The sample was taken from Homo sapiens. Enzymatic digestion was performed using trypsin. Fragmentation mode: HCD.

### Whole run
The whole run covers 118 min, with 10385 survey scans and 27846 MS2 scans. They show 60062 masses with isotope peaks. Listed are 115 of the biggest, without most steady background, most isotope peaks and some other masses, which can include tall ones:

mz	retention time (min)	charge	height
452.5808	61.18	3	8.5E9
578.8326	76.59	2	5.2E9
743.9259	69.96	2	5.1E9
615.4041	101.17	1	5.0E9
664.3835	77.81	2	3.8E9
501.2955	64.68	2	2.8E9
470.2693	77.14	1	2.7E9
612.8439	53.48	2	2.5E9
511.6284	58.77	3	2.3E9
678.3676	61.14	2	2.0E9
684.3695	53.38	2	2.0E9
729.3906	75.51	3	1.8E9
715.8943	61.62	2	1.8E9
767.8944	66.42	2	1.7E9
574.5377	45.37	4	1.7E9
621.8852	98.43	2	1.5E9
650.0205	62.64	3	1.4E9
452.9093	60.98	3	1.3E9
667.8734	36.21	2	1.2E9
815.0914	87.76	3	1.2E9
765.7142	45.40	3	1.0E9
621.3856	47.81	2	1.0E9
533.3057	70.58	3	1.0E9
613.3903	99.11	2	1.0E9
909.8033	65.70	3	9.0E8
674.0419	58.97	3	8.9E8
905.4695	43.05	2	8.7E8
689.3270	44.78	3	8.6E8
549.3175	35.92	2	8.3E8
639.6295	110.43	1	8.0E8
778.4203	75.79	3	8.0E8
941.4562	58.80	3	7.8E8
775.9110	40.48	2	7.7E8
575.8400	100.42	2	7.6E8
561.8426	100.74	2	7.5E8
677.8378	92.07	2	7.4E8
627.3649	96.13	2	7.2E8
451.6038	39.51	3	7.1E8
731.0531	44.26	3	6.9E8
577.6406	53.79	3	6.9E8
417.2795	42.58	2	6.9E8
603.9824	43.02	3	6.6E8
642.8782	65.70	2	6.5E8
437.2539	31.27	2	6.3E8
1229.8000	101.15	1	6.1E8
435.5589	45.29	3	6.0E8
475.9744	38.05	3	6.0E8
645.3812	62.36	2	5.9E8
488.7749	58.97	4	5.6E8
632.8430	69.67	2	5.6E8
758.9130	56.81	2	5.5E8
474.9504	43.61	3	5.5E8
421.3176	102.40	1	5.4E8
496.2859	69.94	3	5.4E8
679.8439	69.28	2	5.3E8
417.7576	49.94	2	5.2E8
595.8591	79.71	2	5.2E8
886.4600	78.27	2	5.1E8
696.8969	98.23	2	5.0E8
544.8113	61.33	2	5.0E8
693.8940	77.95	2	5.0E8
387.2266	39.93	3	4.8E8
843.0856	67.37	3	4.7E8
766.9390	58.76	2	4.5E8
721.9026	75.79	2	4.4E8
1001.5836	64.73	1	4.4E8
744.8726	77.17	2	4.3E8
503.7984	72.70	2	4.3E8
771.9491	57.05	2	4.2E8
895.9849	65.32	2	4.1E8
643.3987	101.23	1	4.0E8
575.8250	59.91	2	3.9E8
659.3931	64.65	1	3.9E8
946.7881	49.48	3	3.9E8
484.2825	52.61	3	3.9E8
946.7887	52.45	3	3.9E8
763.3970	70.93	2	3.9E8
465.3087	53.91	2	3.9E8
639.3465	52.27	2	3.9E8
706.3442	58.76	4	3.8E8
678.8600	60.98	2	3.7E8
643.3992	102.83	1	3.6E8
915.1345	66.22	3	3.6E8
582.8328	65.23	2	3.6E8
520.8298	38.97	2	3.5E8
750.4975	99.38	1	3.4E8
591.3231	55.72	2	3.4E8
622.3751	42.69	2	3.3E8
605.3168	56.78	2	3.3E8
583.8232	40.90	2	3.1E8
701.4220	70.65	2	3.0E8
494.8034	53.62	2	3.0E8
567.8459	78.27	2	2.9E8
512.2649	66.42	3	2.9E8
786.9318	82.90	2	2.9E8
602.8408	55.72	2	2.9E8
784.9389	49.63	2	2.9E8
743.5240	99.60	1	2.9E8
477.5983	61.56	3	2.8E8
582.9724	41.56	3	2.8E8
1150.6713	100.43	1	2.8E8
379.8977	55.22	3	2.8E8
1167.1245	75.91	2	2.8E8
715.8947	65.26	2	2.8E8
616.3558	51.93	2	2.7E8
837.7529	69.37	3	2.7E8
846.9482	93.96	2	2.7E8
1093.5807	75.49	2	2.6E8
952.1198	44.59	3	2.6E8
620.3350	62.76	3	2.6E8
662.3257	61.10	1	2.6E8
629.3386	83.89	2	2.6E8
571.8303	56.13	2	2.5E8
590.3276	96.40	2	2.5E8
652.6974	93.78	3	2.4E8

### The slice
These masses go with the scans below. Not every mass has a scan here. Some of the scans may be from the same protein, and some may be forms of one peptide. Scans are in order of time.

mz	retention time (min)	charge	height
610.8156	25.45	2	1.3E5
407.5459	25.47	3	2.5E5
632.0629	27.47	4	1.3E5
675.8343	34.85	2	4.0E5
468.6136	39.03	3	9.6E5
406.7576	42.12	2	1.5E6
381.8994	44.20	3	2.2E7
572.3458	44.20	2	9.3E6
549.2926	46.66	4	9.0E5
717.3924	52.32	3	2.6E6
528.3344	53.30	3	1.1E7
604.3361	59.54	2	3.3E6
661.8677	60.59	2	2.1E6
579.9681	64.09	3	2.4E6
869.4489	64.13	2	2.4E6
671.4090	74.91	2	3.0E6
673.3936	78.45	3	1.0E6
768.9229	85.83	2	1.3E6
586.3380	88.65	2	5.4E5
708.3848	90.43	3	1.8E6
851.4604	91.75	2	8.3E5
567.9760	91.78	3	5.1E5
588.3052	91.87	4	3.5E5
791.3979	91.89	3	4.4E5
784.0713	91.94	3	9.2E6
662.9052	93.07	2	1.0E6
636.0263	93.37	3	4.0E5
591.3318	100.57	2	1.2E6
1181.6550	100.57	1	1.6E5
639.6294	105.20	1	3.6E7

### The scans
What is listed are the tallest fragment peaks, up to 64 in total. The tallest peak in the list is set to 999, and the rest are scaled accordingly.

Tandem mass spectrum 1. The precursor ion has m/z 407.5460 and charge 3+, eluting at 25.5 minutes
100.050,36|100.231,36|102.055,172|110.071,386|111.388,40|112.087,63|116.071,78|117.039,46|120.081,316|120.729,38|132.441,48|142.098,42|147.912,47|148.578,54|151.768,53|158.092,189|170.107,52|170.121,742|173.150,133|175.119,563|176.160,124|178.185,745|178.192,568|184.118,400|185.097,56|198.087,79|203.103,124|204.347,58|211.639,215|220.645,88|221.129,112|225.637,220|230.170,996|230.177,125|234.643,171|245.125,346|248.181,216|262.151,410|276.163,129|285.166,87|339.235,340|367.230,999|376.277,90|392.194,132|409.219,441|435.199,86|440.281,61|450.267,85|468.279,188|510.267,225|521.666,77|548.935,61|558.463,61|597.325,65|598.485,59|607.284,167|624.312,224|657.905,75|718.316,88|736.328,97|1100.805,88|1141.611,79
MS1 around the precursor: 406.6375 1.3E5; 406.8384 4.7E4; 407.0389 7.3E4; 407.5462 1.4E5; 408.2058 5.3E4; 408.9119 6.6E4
Best candidate: [TMT6plex]-HTENTFSR
Reliability: 0.99
Protein: Caldesmon (CALD1, Q05682)
Annotated peaks: 175.12 (y1), 262.15 (y2), 409.22 (y3), 510.27 (y4), 624.31 (y5), 367.23 (b1), 184.12 (b1^2), 468.28 (b2), 234.64 (b2^2), 597.33 (b3), 158.09 (y1-17), 245.13 (y2-17), 392.19 (y3-17), 607.28 (y5-17), 736.33 (y6-17), 450.27 (b2-18), 225.64 (b2-18^2), 339.24 (a1), 440.28 (a2), 102.06 (imm. E), 110.07 (imm. H), 112.09 (imm. R-17), 120.08 (imm. F), 230.17 (intact tag)

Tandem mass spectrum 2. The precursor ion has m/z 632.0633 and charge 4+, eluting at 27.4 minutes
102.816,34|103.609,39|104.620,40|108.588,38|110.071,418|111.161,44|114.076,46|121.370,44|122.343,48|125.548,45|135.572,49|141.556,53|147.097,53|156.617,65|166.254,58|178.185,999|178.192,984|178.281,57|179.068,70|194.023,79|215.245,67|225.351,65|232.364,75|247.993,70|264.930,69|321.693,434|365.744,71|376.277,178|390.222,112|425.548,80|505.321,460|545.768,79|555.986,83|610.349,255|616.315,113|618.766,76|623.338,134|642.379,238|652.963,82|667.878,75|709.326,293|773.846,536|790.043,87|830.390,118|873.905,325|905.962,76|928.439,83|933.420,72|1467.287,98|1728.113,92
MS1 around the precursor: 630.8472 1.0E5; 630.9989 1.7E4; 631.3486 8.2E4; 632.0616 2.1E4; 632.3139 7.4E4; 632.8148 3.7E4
Best candidate: [TMT6plex]-QEEEREQGSDEISHHEK[TMT6plex]
Reliability: 0.99
Protein: Caldesmon (CALD1, Q05682)
Annotated peaks: 376.28 (y1), 505.32 (y2), 642.38 (y3), 321.69 (y3^2), 390.22 (y4^2), 616.32 (b3), 709.33 (b10^2), 773.85 (b11^2), 830.39 (b12^2), 873.91 (b13^2), 933.42 (b14-18^2), 110.07 (imm. H)

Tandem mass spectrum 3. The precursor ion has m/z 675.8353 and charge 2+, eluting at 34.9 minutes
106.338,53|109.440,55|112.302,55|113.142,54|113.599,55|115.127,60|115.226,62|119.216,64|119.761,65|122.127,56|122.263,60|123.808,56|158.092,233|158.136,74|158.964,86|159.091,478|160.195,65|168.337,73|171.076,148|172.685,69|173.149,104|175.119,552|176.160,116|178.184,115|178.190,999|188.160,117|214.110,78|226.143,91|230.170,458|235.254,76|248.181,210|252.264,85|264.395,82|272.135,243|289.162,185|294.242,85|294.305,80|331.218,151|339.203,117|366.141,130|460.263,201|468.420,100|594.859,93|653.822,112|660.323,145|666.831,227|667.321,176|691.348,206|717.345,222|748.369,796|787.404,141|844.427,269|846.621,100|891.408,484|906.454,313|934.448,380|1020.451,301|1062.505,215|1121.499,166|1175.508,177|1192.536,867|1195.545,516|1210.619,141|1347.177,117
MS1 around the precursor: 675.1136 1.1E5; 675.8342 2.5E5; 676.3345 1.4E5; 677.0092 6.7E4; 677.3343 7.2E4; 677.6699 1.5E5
Best candidate: [TMT6plex]-TESSGGWQNR
Reliability: 0.99
Protein: C-type mannose receptor 2 (MRC2, Q9UBG0)
Annotated peaks: 175.12 (y1), 289.16 (y2), 660.32 (y5), 717.35 (y6), 891.41 (y8), 1020.45 (y9), 331.22 (b1), 460.26 (b2), 691.35 (b5), 748.37 (b6), 934.45 (b7), 1062.51 (b8), 158.09 (y1-17), 272.14 (y2-17), 906.45 (a7), 666.83 (precursor-18^2), 667.32 (precursor-17^2), 159.09 (imm. W), 230.17 (intact tag)

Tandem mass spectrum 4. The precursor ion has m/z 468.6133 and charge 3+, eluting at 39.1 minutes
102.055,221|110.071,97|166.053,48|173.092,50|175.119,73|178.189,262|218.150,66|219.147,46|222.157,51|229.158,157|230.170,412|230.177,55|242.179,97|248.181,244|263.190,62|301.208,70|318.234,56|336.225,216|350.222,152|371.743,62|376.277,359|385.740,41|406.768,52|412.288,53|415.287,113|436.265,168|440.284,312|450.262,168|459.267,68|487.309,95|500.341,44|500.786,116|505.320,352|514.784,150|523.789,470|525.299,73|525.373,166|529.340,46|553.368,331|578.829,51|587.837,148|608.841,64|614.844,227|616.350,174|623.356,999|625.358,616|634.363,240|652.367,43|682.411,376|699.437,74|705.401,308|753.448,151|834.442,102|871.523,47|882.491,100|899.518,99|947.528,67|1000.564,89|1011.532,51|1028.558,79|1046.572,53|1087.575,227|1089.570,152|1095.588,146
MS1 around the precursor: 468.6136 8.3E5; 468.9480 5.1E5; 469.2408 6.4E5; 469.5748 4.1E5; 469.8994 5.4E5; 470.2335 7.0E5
Best candidate: [TMT6plex]-ARIEAEEK[TMT6plex]
Reliability: 0.99
Protein: Caldesmon (CALD1, Q05682)
Annotated peaks: 376.28 (y1), 505.32 (y2), 634.36 (y3), 705.40 (y4), 834.44 (y5), 947.53 (y6), 301.21 (b1), 229.16 (b2^2), 699.44 (b4), 350.22 (b4^2), 385.74 (b5^2), 899.52 (b6), 450.26 (b6^2), 1028.56 (b7), 514.78 (b7^2), 487.31 (y2-18), 616.35 (y3-18), 440.28 (b2-17), 553.37 (b3-17), 682.41 (b4-17), 753.45 (b5-17), 882.49 (b6-17), 1011.53 (b7-17), 871.52 (a6), 1000.56 (a7), 102.06 (imm. E), 230.17 (intact tag)

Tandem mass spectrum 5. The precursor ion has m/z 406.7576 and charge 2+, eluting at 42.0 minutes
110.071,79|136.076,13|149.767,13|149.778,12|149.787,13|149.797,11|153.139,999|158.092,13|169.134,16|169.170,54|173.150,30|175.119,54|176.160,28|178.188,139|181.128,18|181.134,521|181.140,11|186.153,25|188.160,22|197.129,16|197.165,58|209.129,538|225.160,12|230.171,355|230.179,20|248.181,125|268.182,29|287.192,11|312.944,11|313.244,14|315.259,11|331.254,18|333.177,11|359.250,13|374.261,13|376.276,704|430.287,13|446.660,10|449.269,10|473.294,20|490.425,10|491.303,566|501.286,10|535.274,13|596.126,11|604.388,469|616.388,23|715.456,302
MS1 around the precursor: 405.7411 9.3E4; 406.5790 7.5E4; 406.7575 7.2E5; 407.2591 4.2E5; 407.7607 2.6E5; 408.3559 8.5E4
Best candidate: not identified

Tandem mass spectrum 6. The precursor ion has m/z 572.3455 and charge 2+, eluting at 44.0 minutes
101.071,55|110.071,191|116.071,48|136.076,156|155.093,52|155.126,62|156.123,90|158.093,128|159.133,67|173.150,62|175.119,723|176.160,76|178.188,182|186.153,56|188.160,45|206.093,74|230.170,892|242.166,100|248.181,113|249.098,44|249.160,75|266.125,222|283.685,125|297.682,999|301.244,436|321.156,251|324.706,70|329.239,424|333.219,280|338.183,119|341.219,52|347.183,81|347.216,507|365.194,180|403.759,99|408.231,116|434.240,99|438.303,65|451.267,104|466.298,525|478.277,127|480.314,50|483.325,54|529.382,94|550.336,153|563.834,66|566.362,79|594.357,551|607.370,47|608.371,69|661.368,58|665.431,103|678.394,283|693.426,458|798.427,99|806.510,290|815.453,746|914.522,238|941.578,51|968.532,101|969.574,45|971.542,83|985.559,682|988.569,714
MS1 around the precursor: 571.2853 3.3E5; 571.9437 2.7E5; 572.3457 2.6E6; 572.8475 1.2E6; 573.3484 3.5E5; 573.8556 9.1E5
Best candidate: [TMT6plex]-VHQVLYR
Reliability: 0.99
Protein: Thiosulfate sulfurtransferase (TST, Q16762)
Annotated peaks: 175.12 (y1), 338.18 (y2), 451.27 (y3), 550.34 (y4), 678.39 (y5), 815.45 (y6), 408.23 (y6^2), 329.24 (b1), 466.30 (b2), 594.36 (b3), 693.43 (b4), 347.22 (b4^2), 806.51 (b5), 403.76 (b5^2), 969.57 (b6), 158.09 (y1-17), 321.16 (y2-17), 434.24 (y3-17), 661.37 (y5-17), 798.43 (y6-17), 301.24 (a1), 438.30 (a2), 566.36 (a3), 665.43 (a4), 941.58 (a6), 563.83 (precursor-17^2), 266.13 (int HQ), 341.22 (int QVL), 365.19 (int HQV), 478.28 (int HQVL), 101.07 (imm. Q), 110.07 (imm. H), 136.08 (imm. Y), 230.17 (intact tag)

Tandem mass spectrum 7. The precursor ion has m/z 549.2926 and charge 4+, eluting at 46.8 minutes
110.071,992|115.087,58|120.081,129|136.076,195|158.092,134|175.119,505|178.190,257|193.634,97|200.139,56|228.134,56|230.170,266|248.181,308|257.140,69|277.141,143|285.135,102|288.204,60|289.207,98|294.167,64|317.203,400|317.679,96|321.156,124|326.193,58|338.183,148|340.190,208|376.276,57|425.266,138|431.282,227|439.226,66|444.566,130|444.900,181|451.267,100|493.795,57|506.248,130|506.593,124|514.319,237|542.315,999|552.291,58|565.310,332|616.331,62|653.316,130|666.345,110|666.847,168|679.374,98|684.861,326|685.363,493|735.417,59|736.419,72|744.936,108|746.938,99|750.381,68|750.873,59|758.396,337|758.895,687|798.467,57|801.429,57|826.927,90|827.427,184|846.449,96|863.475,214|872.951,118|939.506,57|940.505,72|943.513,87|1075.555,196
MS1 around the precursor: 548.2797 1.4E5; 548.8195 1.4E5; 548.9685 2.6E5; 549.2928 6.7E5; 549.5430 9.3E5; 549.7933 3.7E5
Best candidate: [TMT6plex]-SPQHFHRPDQGINIYR
Reliability: 0.99
Protein: Isoform 3 of Actin-binding LIM protein 1 (ABLIM1, O14639-3) (or a close relative)
Annotated peaks: 175.12 (y1), 338.18 (y2), 451.27 (y3), 565.31 (y4), 735.42 (y6), 863.48 (y7), 1075.56 (y9), 616.33 (y10^2), 684.86 (y11^2), 758.40 (y12^2), 826.93 (y13^2), 317.20 (b1), 542.32 (b3), 679.37 (b4), 340.19 (b4^2), 666.35 (b9^2), 444.57 (b9^3), 158.09 (y1-17), 321.16 (y2-17), 846.45 (y7-17), 289.21 (a1), 514.32 (a3), 200.14 (int IN-28), 228.13 (int IN), 257.14 (int HF-28), 285.14 (int HF), 294.17 (int HR), 506.25 (int HRPD), 110.07 (imm. H), 120.08 (imm. F), 136.08 (imm. Y), 230.17 (intact tag), 444.90 (b9^3 13C), 666.85 (b9^2 13C), 685.36 (y11^2 13C)

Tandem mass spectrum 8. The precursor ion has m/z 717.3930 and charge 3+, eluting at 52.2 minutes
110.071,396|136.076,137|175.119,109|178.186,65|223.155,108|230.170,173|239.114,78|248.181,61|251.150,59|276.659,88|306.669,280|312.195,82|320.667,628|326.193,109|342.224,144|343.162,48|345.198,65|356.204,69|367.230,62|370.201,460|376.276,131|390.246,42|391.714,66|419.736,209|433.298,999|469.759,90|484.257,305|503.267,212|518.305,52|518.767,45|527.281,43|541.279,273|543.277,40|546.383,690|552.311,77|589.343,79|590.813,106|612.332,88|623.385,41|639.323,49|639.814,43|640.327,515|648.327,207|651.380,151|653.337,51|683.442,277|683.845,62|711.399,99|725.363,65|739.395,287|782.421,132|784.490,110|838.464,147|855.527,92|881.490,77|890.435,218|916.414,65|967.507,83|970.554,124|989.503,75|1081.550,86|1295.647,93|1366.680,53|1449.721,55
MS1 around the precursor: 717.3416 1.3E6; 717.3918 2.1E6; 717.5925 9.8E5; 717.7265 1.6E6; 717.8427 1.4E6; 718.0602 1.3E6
Best candidate: [TMT6plex]-DGTHVVENVDATHIGK[TMT6plex]
Reliability: 0.99
Protein: Coagulation factor XIII A chain (F13A1, P00488)
Annotated peaks: 376.28 (y1), 433.30 (y2), 546.38 (y3), 683.44 (y4), 342.22 (y4^2), 784.49 (y5), 855.53 (y6), 970.55 (y7), 345.20 (b1), 503.27 (b3), 640.33 (b4), 320.67 (b4^2), 739.40 (b5), 370.20 (b5^2), 838.46 (b6), 419.74 (b6^2), 967.51 (b7), 484.26 (b7^2), 1081.55 (b8), 541.28 (b8^2), 590.81 (b9^2), 1295.65 (b10), 648.33 (b10^2), 1366.68 (b11), 683.85 (b11^2), 639.32 (b10-18^2), 639.81 (b10-17^2), 1449.72 (b12-18), 725.36 (b12-18^2), 612.33 (a4), 711.40 (a5), 223.16 (int HI-28), 239.11 (int TH), 251.15 (int HI), 343.16 (int VEN), 110.07 (imm. H), 230.17 (intact tag)

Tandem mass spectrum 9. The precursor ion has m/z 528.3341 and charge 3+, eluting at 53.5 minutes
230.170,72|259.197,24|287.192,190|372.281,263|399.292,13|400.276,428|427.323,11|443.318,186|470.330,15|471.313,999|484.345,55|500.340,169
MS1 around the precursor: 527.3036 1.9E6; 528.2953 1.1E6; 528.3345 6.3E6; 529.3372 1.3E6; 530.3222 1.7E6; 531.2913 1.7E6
Best candidate: none found

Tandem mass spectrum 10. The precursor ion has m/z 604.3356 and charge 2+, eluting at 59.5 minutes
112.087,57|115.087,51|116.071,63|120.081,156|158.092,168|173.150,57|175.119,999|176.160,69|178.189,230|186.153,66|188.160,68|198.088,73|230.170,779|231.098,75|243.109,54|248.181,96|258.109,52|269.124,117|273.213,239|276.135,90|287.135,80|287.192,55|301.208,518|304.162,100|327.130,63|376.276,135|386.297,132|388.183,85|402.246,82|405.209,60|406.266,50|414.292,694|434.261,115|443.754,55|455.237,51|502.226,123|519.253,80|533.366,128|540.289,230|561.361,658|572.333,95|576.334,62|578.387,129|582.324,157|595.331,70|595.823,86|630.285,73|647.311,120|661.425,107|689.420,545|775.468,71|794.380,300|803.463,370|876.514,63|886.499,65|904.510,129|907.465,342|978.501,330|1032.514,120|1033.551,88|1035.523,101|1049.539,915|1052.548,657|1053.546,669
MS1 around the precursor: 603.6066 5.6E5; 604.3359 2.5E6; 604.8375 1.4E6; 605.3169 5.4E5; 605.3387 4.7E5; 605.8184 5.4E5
Best candidate: [TMT6plex]-ALFQNTER
Reliability: 0.99
Protein: Centromere/kinetochore protein zw10 homolog (ZW10, O43264)
Annotated peaks: 175.12 (y1), 304.16 (y2), 405.21 (y3), 519.25 (y4), 647.31 (y5), 794.38 (y6), 907.47 (y7), 301.21 (b1), 414.29 (b2), 561.36 (b3), 689.42 (b4), 803.46 (b5), 904.51 (b6), 1033.55 (b7), 158.09 (y1-17), 287.14 (y2-17), 388.18 (y3-17), 502.23 (y4-17), 630.29 (y5-17), 886.50 (b6-18), 273.21 (a1), 386.30 (a2), 533.37 (a3), 661.43 (a4), 775.47 (a5), 876.51 (a6), 595.33 (precursor-18^2), 595.82 (precursor-17^2), 231.10 (int TE), 243.11 (int QN), 276.14 (int FQ), 112.09 (imm. R-17), 120.08 (imm. F), 230.17 (intact tag)

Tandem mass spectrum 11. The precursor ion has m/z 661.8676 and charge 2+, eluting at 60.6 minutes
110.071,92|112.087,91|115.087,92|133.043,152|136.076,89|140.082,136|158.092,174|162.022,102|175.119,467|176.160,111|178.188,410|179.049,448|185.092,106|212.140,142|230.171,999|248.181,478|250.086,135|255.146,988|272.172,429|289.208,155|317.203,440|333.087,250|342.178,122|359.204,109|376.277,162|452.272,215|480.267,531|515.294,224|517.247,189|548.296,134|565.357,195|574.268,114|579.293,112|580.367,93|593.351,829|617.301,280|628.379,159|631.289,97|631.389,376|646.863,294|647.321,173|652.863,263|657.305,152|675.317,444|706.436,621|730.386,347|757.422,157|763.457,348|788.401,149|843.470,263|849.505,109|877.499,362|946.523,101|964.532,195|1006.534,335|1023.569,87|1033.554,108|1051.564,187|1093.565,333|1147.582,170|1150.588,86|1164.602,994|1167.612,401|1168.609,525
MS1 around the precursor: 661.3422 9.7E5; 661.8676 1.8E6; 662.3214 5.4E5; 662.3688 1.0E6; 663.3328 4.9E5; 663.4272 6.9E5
Best candidate: [TMT6plex]-SYLLGNSSPR
Reliability: 0.99
Protein: Prelamin-A/C (LMNA, P02545)
Annotated peaks: 175.12 (y1), 272.17 (y2), 359.20 (y3), 617.30 (y6), 730.39 (y7), 843.47 (y8), 1006.53 (y9), 317.20 (b1), 480.27 (b2), 593.35 (b3), 706.44 (b4), 763.46 (b5), 877.50 (b6), 964.53 (b7), 1051.56 (b8), 158.09 (y1-17), 255.15 (y2-17), 342.18 (y3-17), 946.52 (b7-18), 1033.55 (b8-18), 289.21 (a1), 452.27 (a2), 565.36 (a3), 849.51 (a6), 1023.57 (a8), 652.86 (precursor-18^2), 185.09 (int SP), 112.09 (imm. R-17), 136.08 (imm. Y), 230.17 (intact tag)

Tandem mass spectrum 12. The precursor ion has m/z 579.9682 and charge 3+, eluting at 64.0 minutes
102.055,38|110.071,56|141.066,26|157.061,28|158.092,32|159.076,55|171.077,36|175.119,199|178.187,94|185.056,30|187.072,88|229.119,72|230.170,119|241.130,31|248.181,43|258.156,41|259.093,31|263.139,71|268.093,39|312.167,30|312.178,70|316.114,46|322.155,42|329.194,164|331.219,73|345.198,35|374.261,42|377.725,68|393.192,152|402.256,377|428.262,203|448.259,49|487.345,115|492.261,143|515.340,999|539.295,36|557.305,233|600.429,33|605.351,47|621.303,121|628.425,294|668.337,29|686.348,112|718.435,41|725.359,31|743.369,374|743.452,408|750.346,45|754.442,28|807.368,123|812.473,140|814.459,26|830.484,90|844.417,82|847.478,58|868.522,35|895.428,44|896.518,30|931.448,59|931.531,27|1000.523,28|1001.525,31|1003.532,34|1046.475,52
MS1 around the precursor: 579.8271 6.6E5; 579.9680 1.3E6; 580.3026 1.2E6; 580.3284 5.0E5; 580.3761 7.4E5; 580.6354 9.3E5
Best candidate: [TMT6plex]-TALIN[Deamidated]STGEEVAM[Oxidation]R
Reliability: 0.99
Protein: Prelamin-A/C (LMNA, P02545)
Annotated peaks: 175.12 (y1), 322.16 (y2), 393.19 (y3), 492.26 (y4), 621.30 (y5), 750.35 (y6), 807.37 (y7), 331.22 (b1), 402.26 (b2), 515.34 (b3), 628.43 (b4), 743.45 (b5), 830.48 (b6), 931.53 (b7), 158.09 (y1-17), 258.16 (y2-64), 329.19 (y3-64), 428.26 (y4-64), 557.31 (y5-64), 686.35 (y6-64), 743.37 (y7-64), 844.42 (y8-64), 931.45 (y9-64), 1046.48 (y10-64), 812.47 (b6-18), 374.26 (a2), 487.35 (a3), 600.43 (a4), 141.07 (int TG-18), 159.08 (int TG), 187.07 (int GE), 229.12 (int IN[Deamidated]), 259.09 (int EE), 316.11 (int GEE), 102.06 (imm. E), 230.17 (intact tag)

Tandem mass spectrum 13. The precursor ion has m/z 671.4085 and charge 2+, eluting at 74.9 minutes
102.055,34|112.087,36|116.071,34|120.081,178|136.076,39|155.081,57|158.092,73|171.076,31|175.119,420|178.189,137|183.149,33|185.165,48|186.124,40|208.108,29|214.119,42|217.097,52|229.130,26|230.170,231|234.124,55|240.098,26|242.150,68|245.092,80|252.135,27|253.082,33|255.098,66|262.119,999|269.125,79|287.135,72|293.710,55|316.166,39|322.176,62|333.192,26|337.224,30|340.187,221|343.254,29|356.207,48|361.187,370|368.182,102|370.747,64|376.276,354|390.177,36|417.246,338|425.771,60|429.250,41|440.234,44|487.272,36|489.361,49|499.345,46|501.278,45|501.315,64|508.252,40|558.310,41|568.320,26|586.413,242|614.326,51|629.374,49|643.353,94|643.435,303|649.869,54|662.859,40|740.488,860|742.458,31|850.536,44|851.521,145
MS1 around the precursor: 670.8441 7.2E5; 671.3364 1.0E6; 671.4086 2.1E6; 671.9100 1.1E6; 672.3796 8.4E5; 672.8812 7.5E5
Best candidate: FNVIQPGPIK[TMT6plex]
Reliability: 0.99
Protein: 2,4-dienoyl-CoA reductase [(3E)-enoyl-CoA-producing], mitochondrial (DECR1, Q16698)
Annotated peaks: 376.28 (y1), 489.36 (y2), 586.41 (y3), 643.44 (y4), 740.49 (y5), 370.75 (y5^2), 262.12 (b2), 361.19 (b3), 851.52 (y6-17), 245.09 (b2-17), 234.12 (a2), 333.19 (a3), 155.08 (int PG), 186.12 (int NV-28), 214.12 (int NV), 242.15 (int IQ), 252.14 (int PGP), 120.08 (imm. F), 230.17 (intact tag)

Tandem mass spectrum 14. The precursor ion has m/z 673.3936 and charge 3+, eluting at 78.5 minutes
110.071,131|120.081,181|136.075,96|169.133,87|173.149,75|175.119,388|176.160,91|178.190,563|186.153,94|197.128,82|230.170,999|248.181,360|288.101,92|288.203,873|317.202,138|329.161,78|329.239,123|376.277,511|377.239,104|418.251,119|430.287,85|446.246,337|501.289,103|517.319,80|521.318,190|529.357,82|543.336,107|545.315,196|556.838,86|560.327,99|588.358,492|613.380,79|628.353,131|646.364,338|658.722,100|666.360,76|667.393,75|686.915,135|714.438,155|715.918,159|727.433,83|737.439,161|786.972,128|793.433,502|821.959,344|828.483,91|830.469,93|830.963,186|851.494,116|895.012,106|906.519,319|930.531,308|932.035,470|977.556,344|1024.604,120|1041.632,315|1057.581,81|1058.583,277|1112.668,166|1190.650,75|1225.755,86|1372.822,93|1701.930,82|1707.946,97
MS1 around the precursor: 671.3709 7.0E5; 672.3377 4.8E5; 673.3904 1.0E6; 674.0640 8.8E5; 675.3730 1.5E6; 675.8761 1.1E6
Best candidate: [TMT6plex]-SEVTFLAPVTRPDK[TMT6plex]
Reliability: 0.99
Protein: Oxaloacetate tautomerase FAHD2A, mitochondrial (FAHD2A, Q96GK7)
Annotated peaks: 376.28 (y1), 588.36 (y3), 1041.63 (y7), 521.32 (y7^2), 1112.67 (y8), 556.84 (y8^2), 1225.76 (y9), 613.38 (y9^2), 1372.82 (y10), 686.92 (y10^2), 737.44 (y11^2), 786.97 (y12^2), 851.49 (y13^2), 317.20 (b1), 446.25 (b2), 545.32 (b3), 646.36 (b4), 793.43 (b5), 906.52 (b6), 977.56 (b7), 715.92 (b11^2), 821.96 (b13^2), 727.43 (y4-17), 828.48 (y5-17), 1024.60 (y7-17), 628.35 (b4-18), 418.25 (a2), 517.32 (a3), 667.39 (precursor-18^3), 169.13 (int PV-28), 197.13 (int PV), 666.36 (int PVTRPD), 120.08 (imm. F), 230.17 (intact tag)

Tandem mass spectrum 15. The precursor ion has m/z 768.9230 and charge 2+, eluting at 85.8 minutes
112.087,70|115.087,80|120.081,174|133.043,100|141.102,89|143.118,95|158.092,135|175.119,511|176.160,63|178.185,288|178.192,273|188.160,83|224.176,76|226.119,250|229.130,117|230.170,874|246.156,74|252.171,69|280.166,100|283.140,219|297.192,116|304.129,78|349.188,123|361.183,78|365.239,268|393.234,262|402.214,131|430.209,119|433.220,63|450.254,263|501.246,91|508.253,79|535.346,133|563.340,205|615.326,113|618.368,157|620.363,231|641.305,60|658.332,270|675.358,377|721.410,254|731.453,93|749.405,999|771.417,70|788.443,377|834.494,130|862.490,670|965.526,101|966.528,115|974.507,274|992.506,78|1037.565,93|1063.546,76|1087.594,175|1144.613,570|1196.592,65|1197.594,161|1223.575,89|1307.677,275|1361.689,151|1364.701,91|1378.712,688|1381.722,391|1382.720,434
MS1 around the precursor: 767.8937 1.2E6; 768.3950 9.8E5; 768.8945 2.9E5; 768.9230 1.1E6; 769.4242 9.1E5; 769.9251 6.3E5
Best candidate: [TMT6plex]-YGLGELPQGFAR
Reliability: 0.99
Protein: Rab GDP dissociation inhibitor beta (GDI2, P50395) (or a close relative)
Annotated peaks: 175.12 (y1), 246.16 (y2), 675.36 (y6), 788.44 (y7), 974.51 (y9), 393.23 (b1), 450.25 (b2), 563.34 (b3), 620.36 (b4), 749.41 (b5), 862.49 (b6), 1087.59 (b8), 1144.61 (b9), 158.09 (y1-17), 229.13 (y2-17), 433.22 (y4-17), 658.33 (y6-17), 771.42 (y7-17), 365.24 (a1), 535.35 (a3), 721.41 (a5), 834.49 (a6), 226.12 (int PQ), 283.14 (int PQG), 430.21 (int PQGF), 501.25 (int PQGFA), 112.09 (imm. R-17), 120.08 (imm. F), 230.17 (intact tag)

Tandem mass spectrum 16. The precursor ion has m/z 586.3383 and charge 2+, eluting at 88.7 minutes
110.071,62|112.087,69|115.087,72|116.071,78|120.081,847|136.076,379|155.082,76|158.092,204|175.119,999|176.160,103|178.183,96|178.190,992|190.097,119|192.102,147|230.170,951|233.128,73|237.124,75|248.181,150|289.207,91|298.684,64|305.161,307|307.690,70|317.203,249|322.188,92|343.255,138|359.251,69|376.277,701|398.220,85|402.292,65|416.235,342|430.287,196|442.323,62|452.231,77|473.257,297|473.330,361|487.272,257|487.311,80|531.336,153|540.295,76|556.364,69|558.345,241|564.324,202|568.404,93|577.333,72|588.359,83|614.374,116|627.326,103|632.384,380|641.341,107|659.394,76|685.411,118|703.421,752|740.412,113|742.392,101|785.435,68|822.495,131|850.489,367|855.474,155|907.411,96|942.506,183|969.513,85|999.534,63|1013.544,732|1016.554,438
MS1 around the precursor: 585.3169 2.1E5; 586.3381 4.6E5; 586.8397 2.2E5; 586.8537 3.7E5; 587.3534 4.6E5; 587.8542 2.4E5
Best candidate: [TMT6plex]-SLTTAFFR
Reliability: 0.99
Protein: Ras-related protein Rab-27A (RAB27A, P51159) (or a close relative)
Annotated peaks: 175.12 (y1), 322.19 (y2), 540.30 (y4), 641.34 (y5), 742.39 (y6), 855.47 (y7), 317.20 (b1), 430.29 (b2), 531.34 (b3), 632.38 (b4), 703.42 (b5), 850.49 (b6), 158.09 (y1-17), 305.16 (y2-17), 452.23 (y3-17), 614.37 (b4-18), 685.41 (b5-18), 289.21 (a1), 402.29 (a2), 822.50 (a6), 577.33 (precursor-18^2), 112.09 (imm. R-17), 120.08 (imm. F), 230.17 (intact tag)

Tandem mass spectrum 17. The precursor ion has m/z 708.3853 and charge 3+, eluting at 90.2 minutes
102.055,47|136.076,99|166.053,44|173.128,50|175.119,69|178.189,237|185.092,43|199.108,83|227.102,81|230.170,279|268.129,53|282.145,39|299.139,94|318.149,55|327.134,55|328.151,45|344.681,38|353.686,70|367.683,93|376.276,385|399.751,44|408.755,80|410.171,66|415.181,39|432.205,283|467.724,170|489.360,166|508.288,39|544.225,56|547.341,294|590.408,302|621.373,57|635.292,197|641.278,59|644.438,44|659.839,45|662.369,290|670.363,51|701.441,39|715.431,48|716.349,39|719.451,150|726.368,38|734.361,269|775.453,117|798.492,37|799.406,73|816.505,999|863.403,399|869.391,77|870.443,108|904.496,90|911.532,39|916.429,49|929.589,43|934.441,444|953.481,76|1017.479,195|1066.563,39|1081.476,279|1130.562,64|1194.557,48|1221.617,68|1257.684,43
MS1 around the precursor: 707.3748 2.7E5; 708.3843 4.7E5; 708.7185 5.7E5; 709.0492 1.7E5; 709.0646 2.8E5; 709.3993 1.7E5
Best candidate: [TMT6plex]-M[Oxidation]EEVEAM[Oxidation]LLPETLK[TMT6plex]
Reliability: 0.99
Protein: Alpha-1-antichymotrypsin (SERPINA3, P01011)
Annotated peaks: 376.28 (y1), 489.36 (y2), 590.41 (y3), 719.45 (y4), 816.51 (y5), 408.76 (y5^2), 929.59 (y6), 635.29 (b3), 734.36 (b4), 863.40 (b5), 934.44 (b6), 1081.48 (b7), 1194.56 (b8), 701.44 (y4-18), 798.49 (y5-18), 399.75 (y5-18^2), 670.36 (b4-64), 716.35 (b4-18), 799.41 (b5-64), 870.44 (b6-64), 916.43 (b6-18), 1017.48 (b7-64), 1130.56 (b8-64), 199.11 (int PE-28), 227.10 (int PE), 328.15 (int PET), 102.06 (imm. E), 230.17 (intact tag)

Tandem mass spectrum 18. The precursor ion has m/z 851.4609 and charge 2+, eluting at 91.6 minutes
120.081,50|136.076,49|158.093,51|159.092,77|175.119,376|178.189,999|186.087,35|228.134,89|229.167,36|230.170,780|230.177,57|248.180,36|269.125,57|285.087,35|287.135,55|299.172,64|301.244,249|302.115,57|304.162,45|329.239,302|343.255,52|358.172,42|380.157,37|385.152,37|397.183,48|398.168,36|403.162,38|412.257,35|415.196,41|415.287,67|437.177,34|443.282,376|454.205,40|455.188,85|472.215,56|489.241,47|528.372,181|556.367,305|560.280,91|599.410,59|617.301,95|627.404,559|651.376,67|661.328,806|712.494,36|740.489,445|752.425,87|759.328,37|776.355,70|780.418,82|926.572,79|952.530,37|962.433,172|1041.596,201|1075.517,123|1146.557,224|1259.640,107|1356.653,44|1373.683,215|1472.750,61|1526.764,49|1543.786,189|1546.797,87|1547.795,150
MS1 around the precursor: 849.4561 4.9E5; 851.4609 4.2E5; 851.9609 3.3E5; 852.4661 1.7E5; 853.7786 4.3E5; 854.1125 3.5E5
Best candidate: [TMT6plex]-VNLAIWDTAGQER
Reliability: 0.99
Protein: Ras-related protein Rab-21 (RAB21, Q9UL25)
Annotated peaks: 175.12 (y1), 304.16 (y2), 489.24 (y4), 560.28 (y5), 661.33 (y6), 776.36 (y7), 962.43 (y8), 1075.52 (y9), 1146.56 (y10), 1259.64 (y11), 1373.68 (y12), 329.24 (b1), 443.28 (b2), 556.37 (b3), 627.40 (b4), 740.49 (b5), 926.57 (b6), 1041.60 (b7), 158.09 (y1-17), 287.14 (y2-17), 415.20 (y3-17), 472.22 (y4-17), 759.33 (y7-17), 1356.65 (y12-17), 301.24 (a1), 415.29 (a2), 528.37 (a3), 599.41 (a4), 712.49 (a5), 186.09 (int GQ), 228.13 (int NL), 299.17 (int NLA), 302.12 (int WD), 358.17 (int TAGQ), 385.15 (int WDT-18), 403.16 (int WDT), 412.26 (int NLAI), 159.09 (imm. W), 230.17 (intact tag)

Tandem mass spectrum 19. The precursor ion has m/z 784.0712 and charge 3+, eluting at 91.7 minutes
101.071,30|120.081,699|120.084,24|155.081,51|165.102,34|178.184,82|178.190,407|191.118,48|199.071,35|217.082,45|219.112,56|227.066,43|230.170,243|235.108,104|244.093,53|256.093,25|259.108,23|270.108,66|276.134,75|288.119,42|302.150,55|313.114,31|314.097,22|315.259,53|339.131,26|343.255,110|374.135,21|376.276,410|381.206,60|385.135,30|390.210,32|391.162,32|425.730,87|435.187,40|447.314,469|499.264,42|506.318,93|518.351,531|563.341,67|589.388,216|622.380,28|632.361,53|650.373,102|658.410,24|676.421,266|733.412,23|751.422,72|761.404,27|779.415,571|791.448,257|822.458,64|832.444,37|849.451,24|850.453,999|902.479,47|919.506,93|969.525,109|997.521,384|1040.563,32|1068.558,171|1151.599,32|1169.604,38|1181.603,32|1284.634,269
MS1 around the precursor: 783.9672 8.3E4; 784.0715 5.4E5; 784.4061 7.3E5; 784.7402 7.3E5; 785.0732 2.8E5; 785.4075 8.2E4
Best candidate: [TMT6plex]-LYGSEAFATDFQDSAAAK[TMT6plex]
Reliability: 0.99
Protein: Alpha-1-antichymotrypsin (SERPINA3, P01011)
Annotated peaks: 376.28 (y1), 447.31 (y2), 518.35 (y3), 589.39 (y4), 676.42 (y5), 791.45 (y6), 919.51 (y7), 1181.60 (y9), 343.26 (b1), 506.32 (b2), 563.34 (b3), 650.37 (b4), 779.42 (b5), 850.45 (b6), 997.52 (b7), 1068.56 (b8), 1169.60 (b9), 1284.63 (b10), 658.41 (y5-18), 902.48 (y7-17), 632.36 (b4-18), 761.40 (b5-18), 832.44 (b6-18), 1151.60 (b9-18), 315.26 (a1), 622.38 (a4), 751.42 (a5), 822.46 (a6), 969.53 (a7), 1040.56 (a8), 191.12 (int AF-28), 199.07 (int SE-18), 217.08 (int SE), 219.11 (int AF), 244.09 (int QD), 270.11 (int SEA-18), 276.13 (int FQ), 288.12 (int SEA), 391.16 (int DFQ), 435.19 (int SEAF), 101.07 (imm. Q), 120.08 (imm. F), 230.17 (intact tag)

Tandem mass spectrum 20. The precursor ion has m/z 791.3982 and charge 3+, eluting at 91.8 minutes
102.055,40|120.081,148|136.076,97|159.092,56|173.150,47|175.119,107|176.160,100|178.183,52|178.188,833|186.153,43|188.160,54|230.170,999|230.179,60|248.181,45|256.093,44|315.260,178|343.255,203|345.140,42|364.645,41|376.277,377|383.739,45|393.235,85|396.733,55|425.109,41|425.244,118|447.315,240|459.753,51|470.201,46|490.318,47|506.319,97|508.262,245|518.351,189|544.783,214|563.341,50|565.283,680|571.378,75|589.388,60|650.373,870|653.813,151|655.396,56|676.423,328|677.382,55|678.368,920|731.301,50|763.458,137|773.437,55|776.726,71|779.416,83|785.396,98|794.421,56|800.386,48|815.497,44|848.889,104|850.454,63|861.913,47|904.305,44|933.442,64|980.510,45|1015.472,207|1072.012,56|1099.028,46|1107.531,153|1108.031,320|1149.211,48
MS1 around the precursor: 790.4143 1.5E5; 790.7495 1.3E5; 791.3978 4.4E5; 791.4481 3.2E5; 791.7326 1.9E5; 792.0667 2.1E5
Against scan 19, this peptide measures about 21.98 Da heavier. The peaks in common include that scan's b4, b5, b6, y1, y2, y3, y4 and y5.
Best candidate: [TMT6plex]-LYGSEAFATDFQDSAAAK[TMT6plex] with a sodium ion in place of a proton (+21.982 Da) (unlocalised)
Reliability: 0.90
Protein: Alpha-1-antichymotrypsin (SERPINA3, P01011)
Annotated peaks: 376.28 (y1), 447.32 (y2), 518.35 (y3), 589.39 (y4), 676.42 (y5), 544.78 (y8^2), 861.91 (y14^2), 1015.47 (y17^2), 343.26 (b1), 506.32 (b2), 563.34 (b3), 650.37 (b4), 779.42 (b5), 850.45 (b6), 571.38 (y4-18), 315.26 (a1), 785.40 (precursor-18^3), 345.14 (int GSEA), 102.06 (imm. E), 120.08 (imm. F), 136.08 (imm. Y), 230.17 (intact tag)

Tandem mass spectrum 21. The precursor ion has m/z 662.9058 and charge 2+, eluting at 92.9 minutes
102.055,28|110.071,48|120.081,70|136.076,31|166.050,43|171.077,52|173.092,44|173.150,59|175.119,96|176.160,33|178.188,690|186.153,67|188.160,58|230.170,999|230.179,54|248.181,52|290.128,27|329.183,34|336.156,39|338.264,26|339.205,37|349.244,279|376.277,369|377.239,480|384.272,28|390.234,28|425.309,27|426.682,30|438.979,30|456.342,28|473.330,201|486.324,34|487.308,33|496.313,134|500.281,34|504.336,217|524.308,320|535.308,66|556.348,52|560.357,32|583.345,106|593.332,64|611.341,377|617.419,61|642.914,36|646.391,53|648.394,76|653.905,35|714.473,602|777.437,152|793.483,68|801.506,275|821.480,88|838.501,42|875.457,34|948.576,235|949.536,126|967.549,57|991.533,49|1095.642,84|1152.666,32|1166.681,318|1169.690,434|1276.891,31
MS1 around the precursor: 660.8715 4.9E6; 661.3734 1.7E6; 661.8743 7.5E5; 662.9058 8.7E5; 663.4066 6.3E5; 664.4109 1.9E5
Best candidate: [TMT6plex]-FFSPLQK[TMT6plex]
Reliability: 0.99
Protein: 2,4-dienoyl-CoA reductase [(3E)-enoyl-CoA-producing], mitochondrial (DECR1, Q16698)
Annotated peaks: 376.28 (y1), 504.34 (y2), 617.42 (y3), 714.47 (y4), 801.51 (y5), 948.58 (y6), 377.24 (b1), 524.31 (b2), 611.34 (b3), 821.48 (b5), 949.54 (b6), 486.32 (y2-18), 487.31 (y2-17), 593.33 (b3-18), 349.24 (a1), 496.31 (a2), 583.35 (a3), 793.48 (a5), 653.91 (precursor-18^2), 339.21 (int PLQ), 120.08 (imm. F), 230.17 (intact tag)

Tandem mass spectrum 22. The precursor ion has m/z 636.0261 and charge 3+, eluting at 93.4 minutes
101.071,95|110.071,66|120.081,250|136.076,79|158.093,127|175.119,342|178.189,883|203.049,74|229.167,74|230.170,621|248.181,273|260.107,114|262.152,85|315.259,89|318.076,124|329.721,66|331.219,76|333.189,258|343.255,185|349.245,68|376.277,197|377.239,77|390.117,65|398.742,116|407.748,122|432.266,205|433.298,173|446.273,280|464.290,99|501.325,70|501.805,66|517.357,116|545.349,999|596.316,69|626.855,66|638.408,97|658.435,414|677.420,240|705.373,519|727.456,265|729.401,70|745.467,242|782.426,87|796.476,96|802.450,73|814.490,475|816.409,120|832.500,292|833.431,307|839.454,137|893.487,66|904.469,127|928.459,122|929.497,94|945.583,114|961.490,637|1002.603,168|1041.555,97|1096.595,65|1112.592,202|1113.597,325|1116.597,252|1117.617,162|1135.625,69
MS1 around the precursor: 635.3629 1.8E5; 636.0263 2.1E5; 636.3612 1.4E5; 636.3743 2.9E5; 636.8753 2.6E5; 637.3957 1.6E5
Best candidate: [TMT6plex]-TTLLSSLGAQC[Carbamidomethyl]VIASR
Reliability: 0.99
Protein: 2,4-dienoyl-CoA reductase [(3E)-enoyl-CoA-producing], mitochondrial (DECR1, Q16698)
Annotated peaks: 175.12 (y1), 262.15 (y2), 333.19 (y3), 446.27 (y4), 705.37 (y6), 833.43 (y7), 904.47 (y8), 961.49 (y9), 331.22 (b1), 432.27 (b2), 545.35 (b3), 658.44 (b4), 745.47 (b5), 832.50 (b6), 945.58 (b7), 1002.60 (b8), 158.09 (y1-17), 816.41 (y7-17), 727.46 (b5-18), 814.49 (b6-18), 517.36 (a3), 260.11 (int C[Carbamidomethyl]V), 101.07 (imm. Q), 230.17 (intact tag)

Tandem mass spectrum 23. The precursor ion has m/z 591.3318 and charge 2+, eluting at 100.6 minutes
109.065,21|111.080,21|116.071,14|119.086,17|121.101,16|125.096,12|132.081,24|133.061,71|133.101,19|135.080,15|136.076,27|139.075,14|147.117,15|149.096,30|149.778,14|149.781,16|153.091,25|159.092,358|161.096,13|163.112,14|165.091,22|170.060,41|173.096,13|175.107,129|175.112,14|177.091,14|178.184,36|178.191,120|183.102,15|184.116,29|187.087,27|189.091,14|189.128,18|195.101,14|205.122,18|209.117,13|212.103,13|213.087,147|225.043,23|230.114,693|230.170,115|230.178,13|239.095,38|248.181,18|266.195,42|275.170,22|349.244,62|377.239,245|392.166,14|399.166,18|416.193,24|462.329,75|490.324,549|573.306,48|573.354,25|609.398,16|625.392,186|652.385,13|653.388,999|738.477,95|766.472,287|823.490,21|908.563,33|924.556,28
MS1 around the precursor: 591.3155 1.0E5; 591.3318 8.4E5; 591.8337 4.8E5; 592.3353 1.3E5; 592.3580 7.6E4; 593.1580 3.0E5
Best candidate: [TMT6plex]-FLYIWPN
Reliability: 0.98
Protein: Methylcrotonoyl-CoA carboxylase beta chain, mitochondrial (MCCC2, Q9HCC0)
Annotated peaks: 133.06 (y1), 230.11 (y2), 416.19 (y3), 377.24 (b1), 490.32 (b2), 653.39 (b3), 766.47 (b4), 212.10 (y2-18), 213.09 (y2-17), 399.17 (y3-17), 349.24 (a1), 462.33 (a2), 625.39 (a3), 738.48 (a4), 136.08 (imm. Y), 159.09 (imm. W), 230.17 (intact tag)

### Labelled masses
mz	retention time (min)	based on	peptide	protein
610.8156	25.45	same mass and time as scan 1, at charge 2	[TMT6plex]-HTENTFSR	CALD1
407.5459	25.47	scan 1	[TMT6plex]-HTENTFSR	CALD1
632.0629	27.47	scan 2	[TMT6plex]-QEEEREQGSDEISHHEK[TMT6plex]	CALD1
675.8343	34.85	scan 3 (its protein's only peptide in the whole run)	[TMT6plex]-TESSGGWQNR	MRC2 (rests on one peptide)
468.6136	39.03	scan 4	[TMT6plex]-ARIEAEEK[TMT6plex]	CALD1
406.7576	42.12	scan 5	no label	-
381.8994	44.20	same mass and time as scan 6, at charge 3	[TMT6plex]-VHQVLYR	TST
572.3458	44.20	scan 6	[TMT6plex]-VHQVLYR	TST
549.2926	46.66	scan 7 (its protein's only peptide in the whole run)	[TMT6plex]-SPQHFHRPDQGINIYR	ABLIM1 (or a close relative) (rests on one peptide)
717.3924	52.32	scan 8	[TMT6plex]-DGTHVVENVDATHIGK[TMT6plex]	F13A1
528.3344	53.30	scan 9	no label	-
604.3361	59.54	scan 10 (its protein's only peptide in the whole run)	[TMT6plex]-ALFQNTER	ZW10 (rests on one peptide)
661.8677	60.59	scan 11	[TMT6plex]-SYLLGNSSPR	LMNA
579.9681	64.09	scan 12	[TMT6plex]-TALIN[Deamidated]STGEEVAM[Oxidation]R	LMNA
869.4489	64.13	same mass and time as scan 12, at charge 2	[TMT6plex]-TALIN[Deamidated]STGEEVAM[Oxidation]R	LMNA
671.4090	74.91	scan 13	FNVIQPGPIK[TMT6plex]	DECR1
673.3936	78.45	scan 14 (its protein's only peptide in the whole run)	[TMT6plex]-SEVTFLAPVTRPDK[TMT6plex]	FAHD2A (rests on one peptide)
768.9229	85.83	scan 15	[TMT6plex]-YGLGELPQGFAR	GDI2 (or a close relative)
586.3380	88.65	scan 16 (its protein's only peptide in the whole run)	[TMT6plex]-SLTTAFFR	RAB27A (or a close relative) (rests on one peptide)
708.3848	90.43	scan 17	[TMT6plex]-M[Oxidation]EEVEAM[Oxidation]LLPETLK[TMT6plex]	SERPINA3
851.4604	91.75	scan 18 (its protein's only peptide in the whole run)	[TMT6plex]-VNLAIWDTAGQER	RAB21 (rests on one peptide)
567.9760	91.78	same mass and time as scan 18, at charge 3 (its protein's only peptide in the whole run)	[TMT6plex]-VNLAIWDTAGQER	RAB21 (rests on one peptide)
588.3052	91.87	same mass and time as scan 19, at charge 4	[TMT6plex]-LYGSEAFATDFQDSAAAK[TMT6plex]	SERPINA3
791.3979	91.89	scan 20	[TMT6plex]-LYGSEAFATDFQDSAAAK[TMT6plex], carrying a sodium ion in place of a proton (+21.982 Da) at an undetermined site	SERPINA3
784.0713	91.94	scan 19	[TMT6plex]-LYGSEAFATDFQDSAAAK[TMT6plex]	SERPINA3
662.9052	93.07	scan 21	[TMT6plex]-FFSPLQK[TMT6plex]	DECR1
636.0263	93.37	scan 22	[TMT6plex]-TTLLSSLGAQC[Carbamidomethyl]VIASR	DECR1
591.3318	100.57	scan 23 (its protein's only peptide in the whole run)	[TMT6plex]-FLYIWPN	MCCC2 (rests on one peptide)
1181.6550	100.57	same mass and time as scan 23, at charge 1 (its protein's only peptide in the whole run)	[TMT6plex]-FLYIWPN	MCCC2 (rests on one peptide)
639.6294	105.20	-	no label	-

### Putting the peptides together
- Scans 1, 2 and 4: 3 peptides of Caldesmon (CALD1, Q05682). These scans cover residues 240-256, 293-300 and 505-512 of its 793 residues.
- Scans 11 and 12: 2 peptides of Prelamin-A/C (LMNA, P02545). These scans cover residues 528-541 and 645-654 of its 664 residues.
- Scans 13, 21 and 22: 3 peptides of 2,4-dienoyl-CoA reductase [(3E)-enoyl-CoA-producing], mitochondrial (DECR1, Q16698). These scans cover residues 43-49, 76-91 and 235-244 of its 335 residues.
- Scans 17, 19 and 20: 2 peptides of Alpha-1-antichymotrypsin (SERPINA3, P01011). These scans cover residues 160-177 and 284-297 of its 423 residues.